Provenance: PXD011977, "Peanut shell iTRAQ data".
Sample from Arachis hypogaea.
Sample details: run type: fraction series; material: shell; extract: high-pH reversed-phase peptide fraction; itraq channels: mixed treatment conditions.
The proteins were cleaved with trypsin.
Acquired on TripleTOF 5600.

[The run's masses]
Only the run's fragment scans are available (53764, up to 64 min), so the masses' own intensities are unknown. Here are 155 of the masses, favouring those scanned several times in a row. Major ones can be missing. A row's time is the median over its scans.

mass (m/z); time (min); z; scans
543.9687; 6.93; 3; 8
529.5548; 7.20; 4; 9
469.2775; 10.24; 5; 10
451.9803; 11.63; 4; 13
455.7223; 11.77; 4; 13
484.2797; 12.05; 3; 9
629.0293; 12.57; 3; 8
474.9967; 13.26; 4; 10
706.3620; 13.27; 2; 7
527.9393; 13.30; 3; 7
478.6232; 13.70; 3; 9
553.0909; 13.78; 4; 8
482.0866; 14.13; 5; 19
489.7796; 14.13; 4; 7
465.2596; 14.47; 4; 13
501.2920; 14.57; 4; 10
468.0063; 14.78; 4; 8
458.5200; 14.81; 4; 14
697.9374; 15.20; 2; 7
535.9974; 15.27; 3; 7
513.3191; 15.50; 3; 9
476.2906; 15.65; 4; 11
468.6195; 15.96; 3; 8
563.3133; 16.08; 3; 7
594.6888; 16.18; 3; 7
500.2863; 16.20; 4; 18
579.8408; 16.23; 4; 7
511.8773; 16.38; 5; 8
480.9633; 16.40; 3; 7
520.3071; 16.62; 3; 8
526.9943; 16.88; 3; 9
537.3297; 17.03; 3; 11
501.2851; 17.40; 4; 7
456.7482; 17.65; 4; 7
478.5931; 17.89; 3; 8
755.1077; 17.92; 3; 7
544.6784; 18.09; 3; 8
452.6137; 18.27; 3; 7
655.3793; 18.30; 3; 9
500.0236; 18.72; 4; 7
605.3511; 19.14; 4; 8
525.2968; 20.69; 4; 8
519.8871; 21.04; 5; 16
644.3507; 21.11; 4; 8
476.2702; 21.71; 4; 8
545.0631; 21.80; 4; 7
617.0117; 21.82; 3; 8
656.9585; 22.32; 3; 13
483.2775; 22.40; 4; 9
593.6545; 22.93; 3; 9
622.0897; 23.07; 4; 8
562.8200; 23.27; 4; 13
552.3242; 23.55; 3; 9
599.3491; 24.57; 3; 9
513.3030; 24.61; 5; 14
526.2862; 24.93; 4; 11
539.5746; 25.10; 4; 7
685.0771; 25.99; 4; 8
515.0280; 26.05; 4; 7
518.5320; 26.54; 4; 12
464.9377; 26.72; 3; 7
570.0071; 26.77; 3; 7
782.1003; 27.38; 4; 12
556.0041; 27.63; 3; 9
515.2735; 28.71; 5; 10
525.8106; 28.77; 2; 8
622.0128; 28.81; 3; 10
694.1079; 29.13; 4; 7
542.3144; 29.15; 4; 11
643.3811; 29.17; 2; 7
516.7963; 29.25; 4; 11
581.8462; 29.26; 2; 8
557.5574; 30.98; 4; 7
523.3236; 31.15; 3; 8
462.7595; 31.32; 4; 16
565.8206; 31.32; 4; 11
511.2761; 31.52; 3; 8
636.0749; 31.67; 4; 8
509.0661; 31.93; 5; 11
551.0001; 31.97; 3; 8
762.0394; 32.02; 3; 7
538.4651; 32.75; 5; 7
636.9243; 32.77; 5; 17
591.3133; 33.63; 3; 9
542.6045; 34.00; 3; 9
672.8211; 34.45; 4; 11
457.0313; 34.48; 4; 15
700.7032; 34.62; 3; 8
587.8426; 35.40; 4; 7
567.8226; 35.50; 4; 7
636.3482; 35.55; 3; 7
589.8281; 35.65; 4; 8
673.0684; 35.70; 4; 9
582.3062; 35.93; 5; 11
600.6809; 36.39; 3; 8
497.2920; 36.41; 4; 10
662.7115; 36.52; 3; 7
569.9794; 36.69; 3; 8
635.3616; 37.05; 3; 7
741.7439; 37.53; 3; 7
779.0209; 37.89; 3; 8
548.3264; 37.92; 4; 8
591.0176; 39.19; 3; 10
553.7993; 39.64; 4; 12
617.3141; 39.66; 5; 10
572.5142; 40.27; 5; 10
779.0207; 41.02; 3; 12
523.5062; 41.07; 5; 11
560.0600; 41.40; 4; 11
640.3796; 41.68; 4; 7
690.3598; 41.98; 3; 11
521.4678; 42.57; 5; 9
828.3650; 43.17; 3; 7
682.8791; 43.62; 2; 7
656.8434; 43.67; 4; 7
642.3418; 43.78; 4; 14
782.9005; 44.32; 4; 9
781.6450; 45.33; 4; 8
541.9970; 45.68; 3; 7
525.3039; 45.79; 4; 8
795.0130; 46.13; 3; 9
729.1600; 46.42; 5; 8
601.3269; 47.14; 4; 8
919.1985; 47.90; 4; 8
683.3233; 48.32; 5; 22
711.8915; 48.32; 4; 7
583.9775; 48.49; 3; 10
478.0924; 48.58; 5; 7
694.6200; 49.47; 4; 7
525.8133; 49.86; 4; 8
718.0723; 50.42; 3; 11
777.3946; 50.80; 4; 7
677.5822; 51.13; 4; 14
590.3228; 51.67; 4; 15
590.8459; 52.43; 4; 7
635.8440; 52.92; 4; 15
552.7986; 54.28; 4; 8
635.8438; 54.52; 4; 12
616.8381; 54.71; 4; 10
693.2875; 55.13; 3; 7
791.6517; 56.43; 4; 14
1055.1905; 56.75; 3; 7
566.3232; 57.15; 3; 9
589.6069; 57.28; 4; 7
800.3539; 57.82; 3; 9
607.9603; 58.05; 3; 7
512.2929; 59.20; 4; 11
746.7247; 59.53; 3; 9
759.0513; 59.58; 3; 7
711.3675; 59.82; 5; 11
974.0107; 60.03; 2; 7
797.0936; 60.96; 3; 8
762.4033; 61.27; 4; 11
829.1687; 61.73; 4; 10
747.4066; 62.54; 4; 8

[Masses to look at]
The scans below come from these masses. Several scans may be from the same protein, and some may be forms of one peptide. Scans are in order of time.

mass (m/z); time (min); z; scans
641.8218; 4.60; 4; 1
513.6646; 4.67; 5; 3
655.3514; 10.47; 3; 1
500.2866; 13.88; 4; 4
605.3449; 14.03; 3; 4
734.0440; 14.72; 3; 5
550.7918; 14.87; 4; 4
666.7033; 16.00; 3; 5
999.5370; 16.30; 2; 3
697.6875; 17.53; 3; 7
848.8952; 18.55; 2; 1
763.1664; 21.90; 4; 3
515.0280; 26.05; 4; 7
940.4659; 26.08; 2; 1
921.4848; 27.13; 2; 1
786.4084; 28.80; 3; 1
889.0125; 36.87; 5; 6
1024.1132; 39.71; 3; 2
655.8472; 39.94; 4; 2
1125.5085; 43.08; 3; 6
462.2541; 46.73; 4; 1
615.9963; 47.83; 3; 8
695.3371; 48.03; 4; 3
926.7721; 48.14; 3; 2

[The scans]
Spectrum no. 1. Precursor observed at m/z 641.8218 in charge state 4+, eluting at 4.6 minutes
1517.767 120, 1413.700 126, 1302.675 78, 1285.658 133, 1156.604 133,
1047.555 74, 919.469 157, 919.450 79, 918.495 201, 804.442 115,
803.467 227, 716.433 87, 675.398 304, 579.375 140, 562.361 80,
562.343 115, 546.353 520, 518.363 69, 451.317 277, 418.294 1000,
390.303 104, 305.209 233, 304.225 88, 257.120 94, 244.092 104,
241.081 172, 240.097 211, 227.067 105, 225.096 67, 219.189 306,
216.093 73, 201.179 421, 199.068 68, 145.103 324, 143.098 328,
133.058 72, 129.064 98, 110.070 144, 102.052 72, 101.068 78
Marked peaks:
| m/z | ion |
|---|---|
| 451.317 | y1+ +K[iTRAQ8plex] |
| 579.375 | y2+ +Q |
| 716.433 | y3+ +H |
| 803.467 | y4+ +S |
| 918.495 | y5+ +D |
| 1302.675 | y8+ +QQQ |
| 1517.767 | y10+ +SQ |
| 418.294 | b1+ +[iTRAQ8plex]-L |
| 546.353 | b2+ +Q |
| 675.398 | b3+ +E |
| 804.442 | b4+ +E |
| 919.469 | b5+ +D |
| 562.343 | y2-NH3+ |
| 1156.604 | y7-H2O+ |
| 1285.658 | y8-NH3+ |
| 1413.700 | y9-NH3+ |
| 390.303 | a1+ |
| 518.363 | a2+ |
| 225.096 | internal-SH |
| 244.092 | internal-DQ |
| 110.070 | Imm-H |
Candidate: [iTRAQ8plex]-LQEEDQSQQQQDSHQK[iTRAQ8plex]
Reliability: almost certain
Protein: Arachin 6 (A1DZF0)

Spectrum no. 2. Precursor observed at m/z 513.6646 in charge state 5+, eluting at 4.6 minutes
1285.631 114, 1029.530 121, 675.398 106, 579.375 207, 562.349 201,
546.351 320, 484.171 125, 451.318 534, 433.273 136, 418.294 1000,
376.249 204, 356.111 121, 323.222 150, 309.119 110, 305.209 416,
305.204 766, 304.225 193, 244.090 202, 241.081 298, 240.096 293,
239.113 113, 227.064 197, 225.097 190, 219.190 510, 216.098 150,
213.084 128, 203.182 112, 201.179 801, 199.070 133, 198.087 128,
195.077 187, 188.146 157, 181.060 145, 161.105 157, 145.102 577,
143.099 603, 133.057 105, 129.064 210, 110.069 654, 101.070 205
The same neutral mass as scan 1, at another charge and at about the same time. The peaks in common include scan 1's b1+, b2+, b3+, y1+ and y2+.
Marked peaks:
| m/z | ion |
|---|---|
| 451.318 | y1+ +K[iTRAQ8plex] |
| 579.375 | y2+ +Q |
| 418.294 | b1+ +[iTRAQ8plex]-L |
| 546.351 | b2+ +Q |
| 675.398 | b3+ +E |
| 562.349 | y2-NH3+ |
| 1285.631 | y8-NH3+ |
| 101.070 | Imm-Q |
| 110.069 | Imm-H |
Candidate: [iTRAQ8plex]-LQEEDQSQQQQDSHQK[iTRAQ8plex]
Reliability: highly likely
Protein: Arachin 6 (A1DZF0)

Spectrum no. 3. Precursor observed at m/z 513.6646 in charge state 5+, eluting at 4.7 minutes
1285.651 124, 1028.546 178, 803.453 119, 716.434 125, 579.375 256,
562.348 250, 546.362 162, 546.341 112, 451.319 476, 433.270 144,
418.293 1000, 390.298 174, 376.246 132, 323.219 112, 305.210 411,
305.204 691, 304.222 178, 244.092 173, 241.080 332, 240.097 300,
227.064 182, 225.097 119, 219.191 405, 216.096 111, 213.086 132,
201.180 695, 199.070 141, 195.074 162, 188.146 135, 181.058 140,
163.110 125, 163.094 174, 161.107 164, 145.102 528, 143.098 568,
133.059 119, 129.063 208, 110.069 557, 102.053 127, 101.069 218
The same precursor as scan 2 and at about the same time. The peaks in common include that scan's b1+, b2+, y1+ and y2+.
Marked peaks:
| m/z | ion |
|---|---|
| 451.319 | y1+ +K[iTRAQ8plex] |
| 579.375 | y2+ +Q |
| 716.434 | y3+ +H |
| 803.453 | y4+ +S |
| 418.293 | b1+ +[iTRAQ8plex]-L |
| 546.362 | b2+ +Q |
| 562.348 | y2-NH3+ |
| 1028.546 | y6-H2O+ |
| 1285.651 | y8-NH3+ |
| 390.298 | a1+ |
| 110.069 | Imm-H |
| 305.210 | cleaved tag |
Candidate: [iTRAQ8plex]-LQEEDQSQQQQDSHQK[iTRAQ8plex]
Reliability: highly likely
Protein: Arachin 6 (A1DZF0)

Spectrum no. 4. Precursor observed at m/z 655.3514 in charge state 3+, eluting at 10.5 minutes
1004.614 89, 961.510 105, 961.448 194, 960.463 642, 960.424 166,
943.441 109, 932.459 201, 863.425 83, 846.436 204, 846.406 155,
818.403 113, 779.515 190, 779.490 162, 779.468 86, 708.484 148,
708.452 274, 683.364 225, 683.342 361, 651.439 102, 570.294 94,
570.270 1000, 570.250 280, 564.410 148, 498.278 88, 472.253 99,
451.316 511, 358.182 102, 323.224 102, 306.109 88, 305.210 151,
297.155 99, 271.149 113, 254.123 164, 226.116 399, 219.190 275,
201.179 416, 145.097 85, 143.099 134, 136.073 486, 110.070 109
Marked peaks:
| m/z | ion |
|---|---|
| 451.316 | y1+ +K[iTRAQ8plex] |
| 564.410 | y2+ +L |
| 651.439 | y3+ +S |
| 708.452 | y4+ +G |
| 779.490 | y5+ +A |
| 1004.614 | y7+ +PQ |
| 271.149 | b2+ +NR |
| 358.182 | b3+ +S |
| 570.270 | b5+ +PD |
| 683.342 | b6+ +I |
| 846.406 | b7+ +Y |
| 960.463 | b8+ +N |
| 254.123 | b2-NH3+ |
| 943.441 | b8-NH3+ |
| 932.459 | a8+ |
| 226.116 | internal-PQ |
| 297.155 | internal-PQA |
| 136.073 | Imm-Y |
| 305.210 | cleaved tag |
Candidate: NRSPDIYNPQAGSLK[iTRAQ8plex]
Reliability: almost certain
Protein: Arachin 6 (A1DZF0)

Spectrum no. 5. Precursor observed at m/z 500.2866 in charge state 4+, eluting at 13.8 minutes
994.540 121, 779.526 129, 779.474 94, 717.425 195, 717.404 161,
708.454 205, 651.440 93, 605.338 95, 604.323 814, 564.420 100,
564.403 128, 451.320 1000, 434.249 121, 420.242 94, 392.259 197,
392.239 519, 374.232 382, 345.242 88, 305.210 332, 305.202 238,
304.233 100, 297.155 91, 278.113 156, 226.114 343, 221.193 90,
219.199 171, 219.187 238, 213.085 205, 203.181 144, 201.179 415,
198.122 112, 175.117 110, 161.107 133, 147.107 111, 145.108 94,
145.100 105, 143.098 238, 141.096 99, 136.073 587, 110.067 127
Compared with scan 4, the neutral mass is about 34.08 Da heavier. Shared peaks include that scan's y1+, y2+, y3+ and y4+.
Marked peaks:
| m/z | ion |
|---|---|
| 451.320 | y1+ +K[iTRAQ8plex] |
| 564.403 | y2+ +L |
| 651.440 | y3+ +S |
| 708.454 | y4+ +G |
| 392.239 | b1+ +[iTRAQ8plex]-S |
| 604.323 | b3+ +PD |
| 717.404 | b4+ +I |
| 297.155 | internal-PQA |
| 305.210 | cleaved tag |
Candidate: [iTRAQ8plex]-SPDIYNPQAGSLK[iTRAQ8plex]
Reliability: almost certain
Protein: Arachin 6 (A1DZF0)

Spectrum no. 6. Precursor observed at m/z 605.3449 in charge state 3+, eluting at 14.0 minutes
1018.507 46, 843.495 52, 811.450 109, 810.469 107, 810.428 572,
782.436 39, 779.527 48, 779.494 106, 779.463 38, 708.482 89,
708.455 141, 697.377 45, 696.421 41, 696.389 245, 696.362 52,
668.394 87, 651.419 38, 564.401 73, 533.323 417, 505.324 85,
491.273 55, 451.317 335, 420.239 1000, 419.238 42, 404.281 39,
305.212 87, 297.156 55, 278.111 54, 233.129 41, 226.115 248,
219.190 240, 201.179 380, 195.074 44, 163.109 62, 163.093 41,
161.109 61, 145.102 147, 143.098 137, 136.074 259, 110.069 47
Against scan 4, the neutral mass is about 150.02 Da lighter. Recurring here: that scan's y1+, y2+, y4+ and y5+. Moved by the same mass: scan 4's b6+ to 533.323 (b2+ here), b7+ to 696.389 (b3+ here), b8+ to 810.428 (b4+ here).
Marked peaks:
| m/z | ion |
|---|---|
| 451.317 | y1+ +K[iTRAQ8plex] |
| 564.401 | y2+ +L |
| 708.455 | y4+ +GS |
| 779.494 | y5+ +A |
| 420.239 | b1+ +[iTRAQ8plex]-D |
| 533.323 | b2+ +I |
| 696.389 | b3+ +Y |
| 810.428 | b4+ +N |
| 1018.507 | b6-NH3+ |
| 505.324 | a2+ |
| 668.394 | a3+ |
| 782.436 | a4+ |
| 278.111 | internal-YN |
| 297.156 | internal-PQA |
| 136.074 | Imm-Y |
| 305.212 | cleaved tag |
Candidate: [iTRAQ8plex]-DIYNPQAGSLK[iTRAQ8plex]
Reliability: almost certain
Protein: Arachin 6 (A1DZF0)

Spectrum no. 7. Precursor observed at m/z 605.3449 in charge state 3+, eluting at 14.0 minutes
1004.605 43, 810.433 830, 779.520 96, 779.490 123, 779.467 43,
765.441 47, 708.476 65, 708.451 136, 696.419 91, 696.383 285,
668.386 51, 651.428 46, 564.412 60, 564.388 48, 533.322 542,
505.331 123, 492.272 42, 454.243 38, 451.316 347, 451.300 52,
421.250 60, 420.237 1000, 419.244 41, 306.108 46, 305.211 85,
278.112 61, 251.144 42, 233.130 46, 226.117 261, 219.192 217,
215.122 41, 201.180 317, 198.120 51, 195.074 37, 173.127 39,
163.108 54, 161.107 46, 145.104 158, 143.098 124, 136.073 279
Same precursor as scan 6 and at about the same time. The peaks in common include that scan's b1+, b2+, b3+, b4+, y1+, y4+ and y5+.
Marked peaks:
| m/z | ion |
|---|---|
| 451.316 | y1+ +K[iTRAQ8plex] |
| 651.428 | y3+ +SL |
| 708.451 | y4+ +G |
| 779.490 | y5+ +A |
| 1004.605 | y7+ +PQ |
| 420.237 | b1+ +[iTRAQ8plex]-D |
| 533.322 | b2+ +I |
| 696.383 | b3+ +Y |
| 810.433 | b4+ +N |
| 505.331 | a2+ |
| 668.386 | a3+ |
| 226.117 | internal-PQ |
| 278.112 | internal-YN |
| 136.073 | Imm-Y |
| 305.211 | cleaved tag |
Candidate: [iTRAQ8plex]-DIYNPQAGSLK[iTRAQ8plex]
Reliability: almost certain
Protein: Arachin 6 (A1DZF0)

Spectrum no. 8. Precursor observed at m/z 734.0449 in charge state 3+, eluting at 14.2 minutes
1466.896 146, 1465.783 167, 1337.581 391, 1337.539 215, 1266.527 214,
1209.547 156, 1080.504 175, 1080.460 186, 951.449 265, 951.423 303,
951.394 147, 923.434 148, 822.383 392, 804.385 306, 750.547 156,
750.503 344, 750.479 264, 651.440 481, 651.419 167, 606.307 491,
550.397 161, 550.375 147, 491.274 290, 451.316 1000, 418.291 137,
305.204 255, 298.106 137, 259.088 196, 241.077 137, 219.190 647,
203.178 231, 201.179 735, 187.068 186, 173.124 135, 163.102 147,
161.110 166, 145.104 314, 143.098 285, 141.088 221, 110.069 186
Marked peaks:
| m/z | ion |
|---|---|
| 451.316 | y1+ +K[iTRAQ8plex] |
| 550.397 | y2+ +V |
| 651.440 | y3+ +T |
| 750.503 | y4+ +V |
| 1465.783 | y11+ |
| 491.274 | b2+ +[iTRAQ8plex]-GE |
| 606.307 | b3+ +N[Deamidated] |
| 822.383 | b5+ +ES |
| 951.423 | b6+ +E |
| 1080.460 | b7+ +E |
| 1266.527 | b9+ +Q[Deamidated]G |
| 1337.581 | b10+ +A |
| 923.434 | a6+ |
Candidate: [iTRAQ8plex]-GEN[Deamidated]ESEEQ[Deamidated]GAIVTVK[iTRAQ8plex]
Reliability: highly likely
Protein: Arachin 6 (A1DZF0)

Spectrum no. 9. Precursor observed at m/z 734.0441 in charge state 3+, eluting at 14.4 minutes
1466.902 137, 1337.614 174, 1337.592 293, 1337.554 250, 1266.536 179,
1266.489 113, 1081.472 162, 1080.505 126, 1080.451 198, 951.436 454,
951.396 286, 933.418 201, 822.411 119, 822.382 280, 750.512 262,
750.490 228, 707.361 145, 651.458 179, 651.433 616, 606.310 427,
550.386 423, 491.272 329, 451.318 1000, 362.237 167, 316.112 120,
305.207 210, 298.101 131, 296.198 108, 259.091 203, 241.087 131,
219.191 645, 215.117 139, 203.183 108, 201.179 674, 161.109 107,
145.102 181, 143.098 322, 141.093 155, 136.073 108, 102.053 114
Same precursor as scan 8 and at about the same time. Recurring here: that scan's b6+, b7+, b9+, b10+, y1+, y2+, y3+ and y4+.
Marked peaks:
| m/z | ion |
|---|---|
| 451.318 | y1+ +K[iTRAQ8plex] |
| 550.386 | y2+ +V |
| 651.433 | y3+ +T |
| 750.512 | y4+ +V |
| 362.237 | b1+ +[iTRAQ8plex]-G |
| 491.272 | b2+ +E |
| 606.310 | b3+ +N[Deamidated] |
| 822.382 | b5+ +ES |
| 951.436 | b6+ +E |
| 1080.451 | b7+ +E |
| 1266.536 | b9+ +Q[Deamidated]G |
| 1337.554 | b10+ +A |
| 933.418 | b6-H2O+ |
| 259.091 | internal-EE |
| 316.112 | internal-EQ[Deamidated]G |
Candidate: [iTRAQ8plex]-GEN[Deamidated]ESEEQ[Deamidated]GAIVTVK[iTRAQ8plex]
Reliability: highly likely
Alternative assignments: [iTRAQ8plex]-GEN[Deamidated]ESEEQGAIVTVK[iTRAQ8plex] as its M+1 isotope, less likely
Protein: Arachin 6 (A1DZF0)

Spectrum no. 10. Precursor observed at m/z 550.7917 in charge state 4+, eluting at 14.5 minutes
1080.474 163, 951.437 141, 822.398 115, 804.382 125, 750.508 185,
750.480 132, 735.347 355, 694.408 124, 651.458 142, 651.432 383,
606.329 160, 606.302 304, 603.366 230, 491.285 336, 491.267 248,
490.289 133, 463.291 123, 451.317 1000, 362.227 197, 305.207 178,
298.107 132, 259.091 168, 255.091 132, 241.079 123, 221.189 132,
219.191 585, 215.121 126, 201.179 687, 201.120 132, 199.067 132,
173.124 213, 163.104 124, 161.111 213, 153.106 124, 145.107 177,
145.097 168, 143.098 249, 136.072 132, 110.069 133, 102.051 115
Marked peaks:
| m/z | ion |
|---|---|
| 451.317 | y1+ +K[iTRAQ8plex] |
| 651.432 | y3+ +TV |
| 750.508 | y4+ +V |
| 362.227 | b1+ +[iTRAQ8plex]-G |
| 491.285 | b2+ +E |
| 606.302 | b3+ +N[Deamidated] |
| 735.347 | b4+ +E |
| 951.437 | b6+ +SE |
| 1080.474 | b7+ +E |
| 804.382 | b5-H2O+ |
Candidate: [iTRAQ8plex]-GEN[Deamidated]ESEEQGAIVTVK[iTRAQ8plex] as its M+1 isotope
Reliability: highly likely
Protein: Arachin 6 (A1DZF0)

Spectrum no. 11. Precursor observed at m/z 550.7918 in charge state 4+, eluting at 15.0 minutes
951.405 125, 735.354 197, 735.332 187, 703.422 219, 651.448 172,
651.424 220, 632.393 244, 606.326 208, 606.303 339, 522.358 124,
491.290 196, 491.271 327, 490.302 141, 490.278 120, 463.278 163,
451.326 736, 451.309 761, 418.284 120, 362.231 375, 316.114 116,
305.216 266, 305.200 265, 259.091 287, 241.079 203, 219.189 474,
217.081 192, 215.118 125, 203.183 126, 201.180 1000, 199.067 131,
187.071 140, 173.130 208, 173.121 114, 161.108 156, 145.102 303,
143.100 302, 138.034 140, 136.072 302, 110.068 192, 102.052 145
Marked peaks:
| m/z | ion |
|---|---|
| 451.326 | y1+ +K[iTRAQ8plex] |
| 651.424 | y3+ +TV |
| 362.231 | b1+ +[iTRAQ8plex]-G |
| 491.271 | b2+ +E |
| 606.303 | b3+ +N[Deamidated] |
| 735.354 | b4+ +E |
| 951.405 | b6+ +SE |
| 463.278 | a2+ |
Candidate: [iTRAQ8plex]-GEN[Deamidated]ESEEQGAIVTVK[iTRAQ8plex] as its M+1 isotope
Reliability: highly likely
Protein: Arachin 6 (A1DZF0)

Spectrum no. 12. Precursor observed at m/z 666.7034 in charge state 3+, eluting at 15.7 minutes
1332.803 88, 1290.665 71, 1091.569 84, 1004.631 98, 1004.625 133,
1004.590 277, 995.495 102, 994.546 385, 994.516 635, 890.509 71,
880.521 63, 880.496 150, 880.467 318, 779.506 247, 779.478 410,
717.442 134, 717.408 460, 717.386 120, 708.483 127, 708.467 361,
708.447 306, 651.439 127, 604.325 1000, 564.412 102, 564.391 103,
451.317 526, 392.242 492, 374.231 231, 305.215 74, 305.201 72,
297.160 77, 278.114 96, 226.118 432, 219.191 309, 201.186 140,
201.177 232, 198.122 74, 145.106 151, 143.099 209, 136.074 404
Same neutral mass as scan 5, in a different charge state, but 2 min later. Recurring here: that scan's b1+, b3+, b4+, y1+, y2+, y3+ and y4+.
Marked peaks:
| m/z | ion |
|---|---|
| 451.317 | y1+ +K[iTRAQ8plex] |
| 564.412 | y2+ +L |
| 651.439 | y3+ +S |
| 708.447 | y4+ +G |
| 779.506 | y5+ +A |
| 1004.590 | y7+ +PQ |
| 392.242 | b1+ +[iTRAQ8plex]-S |
| 604.325 | b3+ +PD |
| 717.408 | b4+ +I |
| 880.467 | b5+ +Y |
| 994.516 | b6+ +N |
| 1091.569 | b7+ +P |
| 1290.665 | b9+ +QA |
| 890.509 | y6-NH3+ |
| 198.122 | internal-PQ-CO |
| 226.118 | internal-PQ |
| 278.114 | internal-YN |
| 136.074 | Imm-Y |
| 305.215 | cleaved tag |
Candidate: [iTRAQ8plex]-SPDIYNPQAGSLK[iTRAQ8plex]
Reliability: almost certain
Protein: Arachin 6 (A1DZF0)

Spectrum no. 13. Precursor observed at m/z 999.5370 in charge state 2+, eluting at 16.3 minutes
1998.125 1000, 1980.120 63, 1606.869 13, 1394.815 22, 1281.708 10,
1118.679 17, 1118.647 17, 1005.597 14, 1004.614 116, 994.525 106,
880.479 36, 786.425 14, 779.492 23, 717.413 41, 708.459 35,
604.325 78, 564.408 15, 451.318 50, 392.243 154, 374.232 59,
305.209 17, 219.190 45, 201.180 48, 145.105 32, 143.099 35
Same neutral mass as scan 12, in a different charge state. Shared peaks include scan 12's b3+, b4+, b5+, b6+, y1+, y2+, y4+ and y5+.
Marked peaks:
| m/z | ion |
|---|---|
| 451.318 | y1+ +K[iTRAQ8plex] |
| 564.408 | y2+ +L |
| 708.459 | y4+ +GS |
| 779.492 | y5+ +A |
| 1004.614 | y7+ +PQ |
| 1118.647 | y8+ +N |
| 1281.708 | y9+ +Y |
| 1394.815 | y10+ +I |
| 1606.869 | y12+ +PD |
| 392.243 | b1+ +[iTRAQ8plex]-S |
| 604.325 | b3+ +PD |
| 717.413 | b4+ +I |
| 880.479 | b5+ +Y |
| 994.525 | b6+ +N |
| 1998.125 | precursor+ |
Candidate: [iTRAQ8plex]-SPDIYNPQAGSLK[iTRAQ8plex]
Reliability: almost certain
Protein: Arachin 6 (A1DZF0)

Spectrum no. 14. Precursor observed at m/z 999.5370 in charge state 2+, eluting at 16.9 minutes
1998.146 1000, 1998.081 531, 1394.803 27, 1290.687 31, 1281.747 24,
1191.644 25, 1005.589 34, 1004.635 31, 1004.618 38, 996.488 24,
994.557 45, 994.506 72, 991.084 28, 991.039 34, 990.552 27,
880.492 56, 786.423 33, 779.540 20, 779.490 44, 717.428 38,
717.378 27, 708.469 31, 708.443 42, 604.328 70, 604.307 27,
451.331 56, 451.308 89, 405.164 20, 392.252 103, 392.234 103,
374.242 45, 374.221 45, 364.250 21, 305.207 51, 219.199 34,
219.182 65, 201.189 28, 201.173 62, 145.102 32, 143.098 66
The same precursor as scan 13. Shared peaks include scan 13's b1+, b3+, b5+, b6+, y4+, y5+, y7+ and y10+.
Marked peaks:
| m/z | ion |
|---|---|
| 708.443 | y4+ |
| 779.490 | y5+ +A |
| 1004.618 | y7+ +PQ |
| 1394.803 | y10+ +IYN |
| 392.252 | b1+ +[iTRAQ8plex]-S |
| 604.328 | b3+ +PD |
| 880.492 | b5+ +IY |
| 994.506 | b6+ +N |
| 1290.687 | b9+ +PQA |
| 364.250 | a1+ |
| 990.552 | precursor-H2O++ |
| 991.039 | precursor-NH3++ |
Candidate: [iTRAQ8plex]-SPDIYNPQAGSLK[iTRAQ8plex]
Reliability: highly likely
Protein: Arachin 6 (A1DZF0)

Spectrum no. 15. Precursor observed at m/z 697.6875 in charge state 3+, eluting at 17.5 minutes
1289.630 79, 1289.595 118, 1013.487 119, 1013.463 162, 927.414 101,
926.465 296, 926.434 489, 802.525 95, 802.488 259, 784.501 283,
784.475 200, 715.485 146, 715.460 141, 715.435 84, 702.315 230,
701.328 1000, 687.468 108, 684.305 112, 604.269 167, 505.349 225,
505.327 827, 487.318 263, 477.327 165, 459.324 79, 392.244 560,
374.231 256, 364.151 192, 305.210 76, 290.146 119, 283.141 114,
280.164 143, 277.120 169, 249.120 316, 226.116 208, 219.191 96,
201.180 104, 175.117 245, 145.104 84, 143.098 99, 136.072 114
Marked peaks:
| m/z | ion |
|---|---|
| 175.117 | y1+ +R |
| 290.146 | y2+ +D |
| 604.269 | y5+ +GQE |
| 701.328 | y6+ +P |
| 926.434 | y8+ +PQ |
| 1013.463 | y9+ +S |
| 1289.595 | y11+ +P[Oxidation]Y |
| 392.244 | b1+ +[iTRAQ8plex]-S |
| 505.327 | b2+ +L |
| 715.460 | b4+ +PL |
| 802.488 | b5+ +S |
| 684.305 | y6-NH3+ |
| 487.318 | b2-H2O+ |
| 784.475 | b5-H2O+ |
| 477.327 | a2+ |
| 687.468 | a4+ |
| 226.116 | internal-PQ |
| 277.120 | internal-P[Oxidation]Y |
| 283.141 | internal-QPG |
| 364.151 | internal-SP[Oxidation]Y |
| 305.210 | cleaved tag |
Candidate: [iTRAQ8plex]-SLPLSP[Oxidation]YSPQPGQEDR
Reliability: more likely than not
Protein: Arachin 6 (A1DZF0), if the peptide is right

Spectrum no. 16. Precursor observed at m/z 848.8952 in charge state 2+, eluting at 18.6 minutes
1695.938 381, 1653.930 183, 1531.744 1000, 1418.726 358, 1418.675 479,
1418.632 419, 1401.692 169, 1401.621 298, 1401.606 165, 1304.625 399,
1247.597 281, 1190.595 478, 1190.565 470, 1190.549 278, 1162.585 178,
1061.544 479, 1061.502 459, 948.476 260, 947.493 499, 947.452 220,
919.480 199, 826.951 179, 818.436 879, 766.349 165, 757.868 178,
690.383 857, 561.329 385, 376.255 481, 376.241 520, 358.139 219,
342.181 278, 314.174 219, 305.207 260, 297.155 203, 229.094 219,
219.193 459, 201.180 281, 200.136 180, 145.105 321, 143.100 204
Marked peaks:
| m/z | ion |
|---|---|
| 376.255 | b1+ +[iTRAQ8plex]-A |
| 561.329 | b3+ +GQ |
| 690.383 | b4+ +E |
| 818.436 | b5+ +Q |
| 947.493 | b6+ +E |
| 1061.502 | b7+ +N |
| 1190.565 | b8+ +E |
| 1247.597 | b9+ +G |
| 1304.625 | b10+ +G |
| 1418.632 | b11+ +N |
| 1531.744 | b12+ +I |
| 1401.621 | b11-NH3+ |
| 919.480 | a6+ |
| 229.094 | internal-GGN |
| 342.181 | internal-GGNI |
| 358.139 | internal-NEGG |
Candidate: [iTRAQ8plex]-AGQEQENEGGNIF
Reliability: almost certain
Protein: Arachin 6 (A1DZF0)

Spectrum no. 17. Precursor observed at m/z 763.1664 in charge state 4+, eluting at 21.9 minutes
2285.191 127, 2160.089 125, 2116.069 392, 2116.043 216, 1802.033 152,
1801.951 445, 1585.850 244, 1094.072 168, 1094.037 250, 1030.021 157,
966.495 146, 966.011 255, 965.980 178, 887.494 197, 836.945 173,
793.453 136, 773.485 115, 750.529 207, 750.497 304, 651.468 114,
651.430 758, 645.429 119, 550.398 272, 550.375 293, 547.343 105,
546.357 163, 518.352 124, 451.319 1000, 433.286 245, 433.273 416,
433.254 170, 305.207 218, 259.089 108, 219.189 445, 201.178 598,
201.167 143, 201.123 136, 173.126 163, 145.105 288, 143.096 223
Compared with scan 8, this peptide measures about 849.52 Da heavier. The peaks in common include scan 8's y1+, y2+, y3+ and y4+. Shifted by that mass: that scan's b9+ to 2116.069 (b16+ here).
Marked peaks:
| m/z | ion |
|---|---|
| 451.319 | y1+ +K[iTRAQ8plex] |
| 550.398 | y2+ +V |
| 651.430 | y3+ +T |
| 750.497 | y4+ +V |
| 433.273 | b1+ +[iTRAQ8plex]-Q |
| 546.357 | b2+ +I |
| 645.429 | b3+ +V |
| 773.485 | b4+ +Q |
| 1585.850 | b11+ |
| 836.945 | b12++ +S |
| 1801.951 | b13+ +E |
| 965.980 | b14++ +E |
| 1030.021 | b15++ +Q |
| 2116.069 | b16+ +G |
| 1094.037 | b17++ +A |
| 518.352 | a2+ |
| 201.123 | internal-VT |
Candidate: [iTRAQ8plex]-QIVQNLRGENESEEQGAIVTVK[iTRAQ8plex]
Reliability: almost certain
Protein: Arachin 6 (A1DZF0)

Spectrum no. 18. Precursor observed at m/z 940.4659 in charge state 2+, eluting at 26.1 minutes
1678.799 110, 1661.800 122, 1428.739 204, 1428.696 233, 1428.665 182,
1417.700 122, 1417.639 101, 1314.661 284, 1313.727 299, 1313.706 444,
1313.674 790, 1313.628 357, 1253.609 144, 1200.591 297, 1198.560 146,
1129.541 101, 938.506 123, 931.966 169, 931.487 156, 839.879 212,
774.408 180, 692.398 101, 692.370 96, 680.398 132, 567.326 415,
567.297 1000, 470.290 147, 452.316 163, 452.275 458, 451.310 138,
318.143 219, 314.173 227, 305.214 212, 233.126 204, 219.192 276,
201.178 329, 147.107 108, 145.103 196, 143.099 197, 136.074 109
Marked peaks:
| m/z | ion |
|---|---|
| 692.370 | y5+ |
| 1129.541 | y9+ |
| 1200.591 | y10+ +A |
| 1313.674 | y11+ +L |
| 1428.696 | y12+ +N[Deamidated] |
| 452.275 | b1+ +[iTRAQ8plex]-F |
| 567.297 | b2+ +N[Deamidated] |
| 680.398 | b3+ +L |
| 1428.665 | b10-NH3+ |
| 931.487 | precursor-H2O++ |
| 931.966 | precursor-NH3++ |
| 305.214 | cleaved tag |
Candidate: [iTRAQ8plex]-FN[Deamidated]LAGNHEQEFLR
Reliability: less likely
Protein: Arachin 6 (A1DZF0), if the peptide is right

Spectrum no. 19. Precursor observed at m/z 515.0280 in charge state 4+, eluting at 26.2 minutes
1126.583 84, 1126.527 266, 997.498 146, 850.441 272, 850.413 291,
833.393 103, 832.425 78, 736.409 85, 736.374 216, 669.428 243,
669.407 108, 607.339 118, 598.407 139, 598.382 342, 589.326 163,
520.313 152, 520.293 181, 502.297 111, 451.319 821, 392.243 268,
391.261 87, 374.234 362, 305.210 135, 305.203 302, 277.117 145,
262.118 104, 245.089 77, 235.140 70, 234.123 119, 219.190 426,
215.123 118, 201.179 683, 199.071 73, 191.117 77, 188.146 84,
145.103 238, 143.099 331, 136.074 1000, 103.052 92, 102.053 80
Marked peaks:
| m/z | ion |
|---|---|
| 451.319 | y1+ +K[iTRAQ8plex] |
| 598.382 | y2+ +F |
| 669.428 | y3+ +A |
| 392.243 | b1+ +[iTRAQ8plex]-S |
| 520.313 | b2+ +Q |
| 607.339 | b3+ +S |
| 736.374 | b4+ +E |
| 850.413 | b5+ +N |
| 997.498 | b6+ +F |
| 1126.527 | b7+ +E |
| 502.297 | b2-H2O+ |
| 589.326 | b3-H2O+ |
| 832.425 | b5-H2O+ |
| 833.393 | b5-NH3+ |
| 234.123 | internal-NF-CO |
| 262.118 | internal-NF |
| 277.117 | internal-FE |
| 136.074 | Imm-Y |
| 305.210 | cleaved tag |
Candidate: [iTRAQ8plex]-SQSENFEYVAFK[iTRAQ8plex]
Reliability: almost certain
Protein: Arachin 6 (A1DZF0)

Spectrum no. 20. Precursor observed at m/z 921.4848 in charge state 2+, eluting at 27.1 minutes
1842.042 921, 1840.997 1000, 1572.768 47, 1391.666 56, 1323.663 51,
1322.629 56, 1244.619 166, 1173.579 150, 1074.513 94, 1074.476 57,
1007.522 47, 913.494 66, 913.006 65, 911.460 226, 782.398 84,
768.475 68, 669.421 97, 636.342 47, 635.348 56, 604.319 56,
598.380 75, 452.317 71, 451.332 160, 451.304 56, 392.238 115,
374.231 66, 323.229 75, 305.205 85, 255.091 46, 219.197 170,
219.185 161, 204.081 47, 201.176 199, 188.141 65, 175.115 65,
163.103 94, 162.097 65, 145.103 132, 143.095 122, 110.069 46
Relative to scan 19, the neutral mass is about 215.13 Da lighter. Recurring here: that scan's b1+, y2+ and y3+.
Marked peaks:
| m/z | ion |
|---|---|
| 598.380 | y2+ +FK[iTRAQ8plex] |
| 669.421 | y3+ +A |
| 392.238 | b1+ +[iTRAQ8plex]-S |
| 782.398 | b4+ +ENF |
| 1074.513 | b6+ +EY |
| 1173.579 | b7+ +V |
| 1244.619 | b8+ +A |
| 1391.666 | b9+ +F |
Candidate: [iTRAQ8plex]-SENFEYVAFK[iTRAQ8plex]
Reliability: almost certain
Protein: Arachin 6 (A1DZF0)

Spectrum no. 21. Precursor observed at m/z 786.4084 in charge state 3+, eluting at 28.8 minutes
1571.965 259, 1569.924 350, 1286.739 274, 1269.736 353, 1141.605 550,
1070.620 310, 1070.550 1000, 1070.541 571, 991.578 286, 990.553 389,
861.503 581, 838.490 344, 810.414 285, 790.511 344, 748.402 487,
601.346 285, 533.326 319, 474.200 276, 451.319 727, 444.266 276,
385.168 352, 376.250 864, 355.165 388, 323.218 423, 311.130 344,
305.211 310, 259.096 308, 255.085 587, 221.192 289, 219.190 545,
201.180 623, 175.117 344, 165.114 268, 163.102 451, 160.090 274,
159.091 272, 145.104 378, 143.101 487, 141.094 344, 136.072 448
Marked peaks:
| m/z | ion |
|---|---|
| 175.117 | y1+ +R |
| 601.346 | y5+ |
| 748.402 | y6+ +F |
| 861.503 | y7+ +I |
| 990.553 | y8+ +E |
| 1070.550 | b6+ |
| 1141.605 | b7+ +A |
| 355.165 | internal-PQE |
Candidate: [iTRAQ8plex]-RPFYSN[Deamidated]APQEIFIQQGR as its M+1 isotope
Reliability: about even
Alternative assignments: [iTRAQ8plex]-RPFYSN[Deamidated]APQ[Deamidated]EIFIQQGR, less likely
Protein: Arachin 6 (A1DZF0), if the peptide is right

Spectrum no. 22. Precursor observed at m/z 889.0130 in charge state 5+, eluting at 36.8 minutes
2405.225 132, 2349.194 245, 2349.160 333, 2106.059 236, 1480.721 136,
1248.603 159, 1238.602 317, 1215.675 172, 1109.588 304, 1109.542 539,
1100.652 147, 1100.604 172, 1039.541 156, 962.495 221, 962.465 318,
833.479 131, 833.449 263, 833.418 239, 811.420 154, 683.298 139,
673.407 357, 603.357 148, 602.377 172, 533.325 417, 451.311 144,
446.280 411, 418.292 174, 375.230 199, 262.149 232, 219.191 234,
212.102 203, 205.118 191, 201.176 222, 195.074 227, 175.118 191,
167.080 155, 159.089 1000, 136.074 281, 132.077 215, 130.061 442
Marked peaks:
| m/z | ion |
|---|---|
| 175.118 | y1+ +R |
| 262.149 | y2+ +S |
| 375.230 | y3+ +L |
| 446.280 | y4+ +A |
| 673.407 | y7+ +AGV |
| 833.418 | y8+ +C[Carbamidomethyl] |
| 962.465 | y9+ +E |
| 1109.542 | y10+ +F |
| 1238.602 | y11+ +E |
| 418.292 | b1+ +[iTRAQ8plex]-L |
| 533.325 | b2+ +N[Deamidated] |
| 1100.604 | b7+ |
| 2106.059 | b16+ |
| 1480.721 | b23++ |
| 212.102 | internal-NP |
| 136.074 | Imm-Y |
| 159.089 | Imm-W |
Candidate: [iTRAQ8plex]-LN[Deamidated]AQRPDNRIESEGGYIETWNPNNQEFEC[Carbamidomethyl]AGVALSR as its M+1 isotope
Reliability: less likely
Alternative assignments: [iTRAQ8plex]-LN[Deamidated]AQRPDNRIESEGGYIETWNPNN[Deamidated]QEFEC[Carbamidomethyl]AGVALSR, less likely; [iTRAQ8plex]-LN[Deamidated]AQRPDNRIESEGGYIETWNPNNQ[Deamidated]EFEC[Carbamidomethyl]AGVALSR, less likely; [iTRAQ8plex]-LN[Deamidated]AQRPDNRIESEGGYIETWNPN[Deamidated]NQEFEC[Carbamidomethyl]AGVALSR, less likely
Protein: Arachin 6 (A1DZF0), if the peptide is right

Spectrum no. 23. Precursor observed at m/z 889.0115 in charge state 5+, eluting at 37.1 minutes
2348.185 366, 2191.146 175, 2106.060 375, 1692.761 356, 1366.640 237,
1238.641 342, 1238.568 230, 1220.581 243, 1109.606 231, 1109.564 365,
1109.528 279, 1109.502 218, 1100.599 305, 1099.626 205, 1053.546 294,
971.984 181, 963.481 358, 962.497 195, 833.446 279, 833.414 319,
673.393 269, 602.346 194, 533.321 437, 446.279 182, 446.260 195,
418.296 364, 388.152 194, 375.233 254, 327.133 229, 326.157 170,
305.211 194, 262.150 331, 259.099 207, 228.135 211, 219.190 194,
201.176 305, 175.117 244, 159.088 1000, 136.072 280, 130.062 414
Marked peaks:
| m/z | ion |
|---|---|
| 175.117 | y1+ +R |
| 262.150 | y2+ +S |
| 375.233 | y3+ +L |
| 446.279 | y4+ +A |
| 673.393 | y7+ +AGV |
| 833.446 | y8+ +C[Carbamidomethyl] |
| 1109.528 | y10+ +FE |
| 1238.568 | y11+ +E |
| 1366.640 | y12+ +Q |
| 1692.761 | y15+ +PNN[Deamidated] |
| 418.296 | b1+ +[iTRAQ8plex]-L |
| 533.321 | b2+ +N[Deamidated] |
| 1100.599 | b7+ |
| 971.984 | b15++ |
| 2106.060 | b16+ +Y |
| 1053.546 | b16++ |
| 2348.185 | b18+ +IE |
| 1220.581 | y11-H2O+ |
| 963.481 | b15-NH3++ |
| 228.135 | internal-AGV |
| 305.211 | cleaved tag |
Candidate: [iTRAQ8plex]-LN[Deamidated]AQRPDNRIESEGGYIETWNPNN[Deamidated]QEFEC[Carbamidomethyl]AGVALSR
Reliability: less likely
Alternative assignments: [iTRAQ8plex]-LN[Deamidated]AQRPDNRLESEGGYIETWNPNN[Deamidated]QEFEC[Carbamidomethyl]AGVALSR, less likely; [iTRAQ8plex]-LN[Deamidated]AQRPDNRIESEGGYIETWNPN[Deamidated]NQEFEC[Carbamidomethyl]AGVALSR, less likely
Protein: Arachin 6 (A1DZF0), if the peptide is right

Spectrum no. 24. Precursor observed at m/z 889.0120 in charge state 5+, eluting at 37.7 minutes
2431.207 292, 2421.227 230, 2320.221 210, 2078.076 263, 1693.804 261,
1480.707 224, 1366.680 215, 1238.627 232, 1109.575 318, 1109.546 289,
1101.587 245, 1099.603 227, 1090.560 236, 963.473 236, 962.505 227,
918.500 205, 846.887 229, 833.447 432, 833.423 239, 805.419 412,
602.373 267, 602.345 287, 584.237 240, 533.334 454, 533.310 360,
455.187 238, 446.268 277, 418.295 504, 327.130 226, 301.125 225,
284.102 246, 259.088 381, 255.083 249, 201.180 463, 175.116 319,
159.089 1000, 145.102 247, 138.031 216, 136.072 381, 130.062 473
Marked peaks:
| m/z | ion |
|---|---|
| 175.116 | y1+ +R |
| 446.268 | y4+ +ALS |
| 602.373 | y6+ +GV |
| 833.423 | y8+ +C[Carbamidomethyl]A |
| 1109.546 | y10+ +FE |
| 846.887 | y15++ |
| 418.295 | b1+ +[iTRAQ8plex]-L |
| 1099.603 | b7+ |
| 1109.575 | b17++ |
| 1480.707 | b23++ |
| 962.505 | b15-H2O++ |
| 2431.207 | b19-NH3+ |
| 1366.680 | b21-NH3++ |
| 327.130 | internal-PDN |
| 455.187 | internal-PNN[Deamidated]Q |
| 136.072 | Imm-Y |
| 159.089 | Imm-W |
Candidate: [iTRAQ8plex]-LNAQRPDNRIESEGGYIETWN[Deamidated]PNN[Deamidated]QEFEC[Carbamidomethyl]AGVALSR
Reliability: less likely
Alternative assignments: [iTRAQ8plex]-LNAQRPDNRIESEGGYIETWNPNN[Deamidated]QEFEC[Carbamidomethyl]AGVALSR as its M+1 isotope, less likely; [iTRAQ8plex]-LNAQRPDNRIESEGGYIETWNPN[Deamidated]N[Deamidated]QEFEC[Carbamidomethyl]AGVALSR, less likely; [iTRAQ8plex]-LNAQRPDNRIESEGGYIETWN[Deamidated]PN[Deamidated]NQEFEC[Carbamidomethyl]AGVALSR, less likely
Protein: Arachin 6 (A1DZF0), if the peptide is right

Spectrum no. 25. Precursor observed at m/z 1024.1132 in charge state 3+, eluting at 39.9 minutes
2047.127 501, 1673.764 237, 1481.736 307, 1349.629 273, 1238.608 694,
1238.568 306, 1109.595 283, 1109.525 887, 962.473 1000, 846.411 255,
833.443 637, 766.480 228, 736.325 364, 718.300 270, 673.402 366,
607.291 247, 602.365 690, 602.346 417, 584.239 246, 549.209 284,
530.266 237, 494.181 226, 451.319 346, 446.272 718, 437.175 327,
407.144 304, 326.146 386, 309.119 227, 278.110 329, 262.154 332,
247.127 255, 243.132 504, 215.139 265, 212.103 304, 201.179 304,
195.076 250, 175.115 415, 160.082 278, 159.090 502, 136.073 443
Marked peaks:
| m/z | ion |
|---|---|
| 262.154 | y2+ +SR |
| 446.272 | y4+ +AL |
| 602.365 | y6+ +GV |
| 673.402 | y7+ +A |
| 833.443 | y8+ +C[Carbamidomethyl] |
| 962.473 | y9+ +E |
| 1109.525 | y10+ +F |
| 1238.568 | y11+ +E |
| 846.411 | y15++ |
| 243.132 | b2+ +IE |
| 736.325 | b7+ |
| 1349.629 | y12-NH3+ |
| 1673.764 | y15-H2O+ |
| 718.300 | b7-H2O+ |
| 215.139 | a2+ |
| 212.103 | internal-NP |
| 326.146 | internal-NPN |
| 530.266 | internal-IETW |
| 136.073 | Imm-Y |
| 159.090 | Imm-W |
Candidate: IESEGGYIETWNPNNQEFEC[Carbamidomethyl]AGVALSR
Reliability: about even
Alternative assignments: LESEGGYIETWNPNNQEFEC[Carbamidomethyl]AGVALSR, about even
Protein: Arachin 6 (A1DZF0)

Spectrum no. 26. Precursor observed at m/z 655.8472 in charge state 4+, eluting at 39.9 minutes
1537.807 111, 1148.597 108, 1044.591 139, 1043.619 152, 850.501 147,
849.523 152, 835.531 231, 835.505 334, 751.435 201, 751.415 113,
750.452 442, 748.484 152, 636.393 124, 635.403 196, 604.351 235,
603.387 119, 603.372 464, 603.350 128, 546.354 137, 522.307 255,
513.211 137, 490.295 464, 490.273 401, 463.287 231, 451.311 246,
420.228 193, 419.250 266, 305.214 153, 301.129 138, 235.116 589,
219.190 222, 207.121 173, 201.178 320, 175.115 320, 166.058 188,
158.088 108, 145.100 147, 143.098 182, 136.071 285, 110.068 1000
Marked peaks:
| m/z | ion |
|---|---|
| 175.115 | y1+ +R |
| 522.307 | y4+ +YAL |
| 635.403 | y5+ +I |
| 748.484 | y6+ +I |
| 835.505 | y7+ +S |
| 1043.619 | y9+ +AH |
| 419.250 | b1+ +[iTRAQ8plex]-N |
| 490.295 | b2+ +A |
| 603.372 | b3+ +L |
| 750.452 | b4+ +F |
| 849.523 | b5+ +V |
| 305.214 | cleaved tag |
Candidate: [iTRAQ8plex]-NALFVPHYNTN[Deamidated]AHSIIYALR as its M+1 isotope
Reliability: about even
Alternative assignments: [iTRAQ8plex]-NALFVPHYN[Deamidated]TNAHSIIYALR as its M+1 isotope, less likely; [iTRAQ8plex]-NALFVPHYN[Deamidated]TN[Deamidated]AHSIIYALR, less likely
Protein: Arachin 6 (A1DZF0)

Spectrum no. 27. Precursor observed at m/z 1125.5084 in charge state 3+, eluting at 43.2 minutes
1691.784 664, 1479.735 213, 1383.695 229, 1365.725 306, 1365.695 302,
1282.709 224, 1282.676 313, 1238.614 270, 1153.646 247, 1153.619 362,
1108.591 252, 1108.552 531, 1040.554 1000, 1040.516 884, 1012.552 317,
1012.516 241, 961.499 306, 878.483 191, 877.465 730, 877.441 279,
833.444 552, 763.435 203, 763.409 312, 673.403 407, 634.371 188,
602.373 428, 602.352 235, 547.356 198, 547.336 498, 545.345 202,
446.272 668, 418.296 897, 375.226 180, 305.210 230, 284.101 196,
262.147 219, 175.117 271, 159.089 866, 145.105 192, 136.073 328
Marked peaks:
| m/z | ion |
|---|---|
| 175.117 | y1+ +R |
| 262.147 | y2+ +S |
| 446.272 | y4+ +AL |
| 545.345 | y5+ +V |
| 602.352 | y6+ +G |
| 673.403 | y7+ +A |
| 833.444 | y8+ +C[Carbamidomethyl] |
| 1691.784 | y15+ |
| 418.296 | b1+ +[iTRAQ8plex]-I |
| 547.336 | b2+ +E |
| 634.371 | b3+ +S |
| 763.409 | b4+ +E |
| 877.465 | b6+ +GG |
| 1040.516 | b7+ +Y |
| 1153.619 | b8+ +I |
| 1383.695 | b10+ +ET |
| 1365.695 | b10-H2O+ |
| 136.073 | Imm-Y |
| 159.089 | Imm-W |
| 305.210 | cleaved tag |
Candidate: [iTRAQ8plex]-IESEGGYIETWNPNNQEFEC[Carbamidomethyl]AGVALSR
Reliability: about even
Alternative assignments: [iTRAQ8plex]-LESEGGYIETWNPNNQEFEC[Carbamidomethyl]AGVALSR, about even
Protein: Arachin 6 (A1DZF0)

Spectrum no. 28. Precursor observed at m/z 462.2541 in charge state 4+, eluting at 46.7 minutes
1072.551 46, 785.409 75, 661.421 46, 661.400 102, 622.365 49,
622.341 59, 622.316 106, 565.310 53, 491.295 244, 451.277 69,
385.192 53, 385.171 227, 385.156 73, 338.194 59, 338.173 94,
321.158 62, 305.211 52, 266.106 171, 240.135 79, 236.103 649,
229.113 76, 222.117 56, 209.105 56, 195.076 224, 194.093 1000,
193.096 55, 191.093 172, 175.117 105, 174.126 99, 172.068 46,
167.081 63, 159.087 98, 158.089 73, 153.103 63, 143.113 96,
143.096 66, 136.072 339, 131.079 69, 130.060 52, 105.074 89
Marked peaks:
| m/z | ion |
|---|---|
| 175.117 | y1+ +R |
| 565.310 | y4+ +NLY |
| 622.341 | y5+ +G |
| 785.409 | y6+ +Y |
| 491.295 | b1+ +[iTRAQ8plex]-W |
| 661.400 | b3+ +LG |
| 321.158 | y2-NH3+ |
Candidate: [iTRAQ8plex]-WLGLSAEYGNLYR
Reliability: highly likely
Protein: Arachin 6 (A1DZF0)

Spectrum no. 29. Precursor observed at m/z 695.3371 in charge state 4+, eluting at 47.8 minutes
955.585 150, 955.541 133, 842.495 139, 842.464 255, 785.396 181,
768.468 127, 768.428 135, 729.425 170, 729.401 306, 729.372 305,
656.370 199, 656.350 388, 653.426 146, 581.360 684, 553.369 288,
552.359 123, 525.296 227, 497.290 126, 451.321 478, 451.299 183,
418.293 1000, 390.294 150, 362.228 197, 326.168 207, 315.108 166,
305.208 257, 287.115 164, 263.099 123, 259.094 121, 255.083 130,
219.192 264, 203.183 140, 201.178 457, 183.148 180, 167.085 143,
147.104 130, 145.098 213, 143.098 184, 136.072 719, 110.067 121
Marked peaks:
| m/z | ion |
|---|---|
| 656.350 | y6+ |
| 785.396 | y7+ +E |
| 362.228 | b1+ +[iTRAQ8plex]-G |
| 525.296 | b2+ +Y |
| 729.401 | b4+ +FG |
| 842.464 | b5+ +L |
| 955.541 | b6+ +I |
Candidate: [iTRAQ8plex]-GYFGLIFPGC[Carbamidomethyl]PSTYEEPAQQGR
Reliability: highly likely
Protein: Arachin 6 (A1DZF0)

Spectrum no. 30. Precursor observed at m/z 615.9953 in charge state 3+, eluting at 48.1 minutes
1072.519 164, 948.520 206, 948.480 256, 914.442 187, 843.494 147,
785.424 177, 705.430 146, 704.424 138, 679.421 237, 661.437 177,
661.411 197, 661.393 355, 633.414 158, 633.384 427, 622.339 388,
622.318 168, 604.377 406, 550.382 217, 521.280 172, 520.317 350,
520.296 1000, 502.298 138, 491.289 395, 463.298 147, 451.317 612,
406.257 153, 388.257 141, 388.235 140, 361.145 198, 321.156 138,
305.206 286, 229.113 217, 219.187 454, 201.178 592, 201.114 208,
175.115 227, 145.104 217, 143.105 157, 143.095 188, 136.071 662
The same neutral mass as scan 28, in a different charge state. Shared peaks include that scan's b1+, b3+ and y5+.
Marked peaks:
| m/z | ion |
|---|---|
| 622.339 | y5+ |
| 914.442 | y7+ +EY |
| 1072.519 | y9+ +SA |
| 491.289 | b1+ +[iTRAQ8plex]-W |
| 604.377 | b2+ +L |
| 661.393 | b3+ +G |
| 321.156 | y2-NH3+ |
| 843.494 | b5-H2O+ |
| 463.298 | a1+ |
| 633.414 | a3+ |
Candidate: [iTRAQ8plex]-WLGLSAEYGNLYR
Reliability: almost certain
Protein: Arachin 6 (A1DZF0)

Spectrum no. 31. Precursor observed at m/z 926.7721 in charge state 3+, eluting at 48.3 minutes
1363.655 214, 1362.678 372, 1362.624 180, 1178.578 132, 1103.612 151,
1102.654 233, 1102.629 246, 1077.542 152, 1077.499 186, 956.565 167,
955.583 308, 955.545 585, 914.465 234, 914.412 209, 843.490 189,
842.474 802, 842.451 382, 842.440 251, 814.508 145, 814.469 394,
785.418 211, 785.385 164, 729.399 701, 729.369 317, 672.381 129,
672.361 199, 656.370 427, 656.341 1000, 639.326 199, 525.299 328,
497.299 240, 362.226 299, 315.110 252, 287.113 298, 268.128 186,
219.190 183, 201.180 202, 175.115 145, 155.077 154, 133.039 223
The same neutral mass as scan 29, in a different charge state. Shared peaks include scan 29's b2+, b4+, b5+, b6+, y6+ and y7+.
Marked peaks:
| m/z | ion |
|---|---|
| 656.341 | y6+ |
| 785.385 | y7+ +E |
| 1077.499 | y9+ +YE |
| 1362.624 | y12+ +PST |
| 525.299 | b2+ +[iTRAQ8plex]-GY |
| 672.361 | b3+ +F |
| 729.399 | b4+ +G |
| 842.474 | b5+ +L |
| 955.545 | b6+ +I |
| 1102.629 | b7+ +F |
| 639.326 | y6-NH3+ |
| 497.299 | a2+ |
| 315.110 | internal-PGC[Carbamidomethyl] |
Candidate: [iTRAQ8plex]-GYFGLIFPGC[Carbamidomethyl]PSTYEEPAQQGR
Reliability: highly likely
Protein: Arachin 6 (A1DZF0)

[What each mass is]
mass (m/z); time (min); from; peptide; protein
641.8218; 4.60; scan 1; [iTRAQ8plex]-LQEEDQSQQQQDSHQK[iTRAQ8plex]; Arachin 6 (A1DZF0)
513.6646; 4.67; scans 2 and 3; [iTRAQ8plex]-LQEEDQSQQQQDSHQK[iTRAQ8plex]; Arachin 6 (A1DZF0)
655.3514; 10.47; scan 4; NRSPDIYNPQAGSLK[iTRAQ8plex]; Arachin 6 (A1DZF0)
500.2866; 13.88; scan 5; [iTRAQ8plex]-SPDIYNPQAGSLK[iTRAQ8plex]; Arachin 6 (A1DZF0)
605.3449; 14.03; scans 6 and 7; [iTRAQ8plex]-DIYNPQAGSLK[iTRAQ8plex]; Arachin 6 (A1DZF0)
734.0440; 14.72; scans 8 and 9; [iTRAQ8plex]-GEN[Deamidated]ESEEQ[Deamidated]GAIVTVK[iTRAQ8plex]; Arachin 6 (A1DZF0)
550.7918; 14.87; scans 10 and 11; [iTRAQ8plex]-GEN[Deamidated]ESEEQGAIVTVK[iTRAQ8plex] as its M+1 isotope; Arachin 6 (A1DZF0)
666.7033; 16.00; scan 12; [iTRAQ8plex]-SPDIYNPQAGSLK[iTRAQ8plex]; Arachin 6 (A1DZF0)
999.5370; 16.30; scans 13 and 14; [iTRAQ8plex]-SPDIYNPQAGSLK[iTRAQ8plex]; Arachin 6 (A1DZF0)
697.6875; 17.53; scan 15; [iTRAQ8plex]-SLPLSP[Oxidation]YSPQPGQEDR (uncertain); Arachin 6 (A1DZF0), if the peptide is right
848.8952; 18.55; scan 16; [iTRAQ8plex]-AGQEQENEGGNIF; Arachin 6 (A1DZF0)
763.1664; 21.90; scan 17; [iTRAQ8plex]-QIVQNLRGENESEEQGAIVTVK[iTRAQ8plex]; Arachin 6 (A1DZF0)
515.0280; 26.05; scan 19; [iTRAQ8plex]-SQSENFEYVAFK[iTRAQ8plex]; Arachin 6 (A1DZF0)
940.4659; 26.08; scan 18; [iTRAQ8plex]-FN[Deamidated]LAGNHEQEFLR (only a guess); Arachin 6 (A1DZF0), if the peptide is right
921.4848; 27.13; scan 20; [iTRAQ8plex]-SENFEYVAFK[iTRAQ8plex]; Arachin 6 (A1DZF0)
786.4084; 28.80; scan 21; [iTRAQ8plex]-RPFYSN[Deamidated]APQEIFIQQGR as its M+1 isotope (uncertain); Arachin 6 (A1DZF0), if the peptide is right
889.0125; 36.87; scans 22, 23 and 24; [iTRAQ8plex]-LN[Deamidated]AQRPDNRIESEGGYIETWNPNN[Deamidated]QEFEC[Carbamidomethyl]AGVALSR (only a guess); Arachin 6 (A1DZF0), if the peptide is right
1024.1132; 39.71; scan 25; IESEGGYIETWNPNNQEFEC[Carbamidomethyl]AGVALSR (I or L uncertain); Arachin 6 (A1DZF0)
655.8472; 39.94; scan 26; [iTRAQ8plex]-NALFVPHYNTN[Deamidated]AHSIIYALR as its M+1 isotope (uncertain); Arachin 6 (A1DZF0)
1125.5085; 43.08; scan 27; [iTRAQ8plex]-IESEGGYIETWNPNNQEFEC[Carbamidomethyl]AGVALSR (I or L uncertain); Arachin 6 (A1DZF0)
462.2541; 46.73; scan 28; [iTRAQ8plex]-WLGLSAEYGNLYR; Arachin 6 (A1DZF0)
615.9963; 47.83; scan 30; [iTRAQ8plex]-WLGLSAEYGNLYR; Arachin 6 (A1DZF0)
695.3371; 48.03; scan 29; [iTRAQ8plex]-GYFGLIFPGC[Carbamidomethyl]PSTYEEPAQQGR; Arachin 6 (A1DZF0)
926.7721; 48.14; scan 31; [iTRAQ8plex]-GYFGLIFPGC[Carbamidomethyl]PSTYEEPAQQGR; Arachin 6 (A1DZF0)

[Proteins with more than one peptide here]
- Scans 1, 2, 3, 4, 5, 6, 7, 8, 9, 10, 11, 12, 13, 14, 16, 17, 19, 20, 25, 26, 27, 28, 29, 30 and 31: 13 peptides of Arachin 6 (A1DZF0). These scans cover residues 46-72, 99-120, 131-146, 249-261, 279-300, 362-376, 388-420 and 458-469 of its 529 residues. Scans 15, 18, 21, 22, 23 and 24 may belong here too.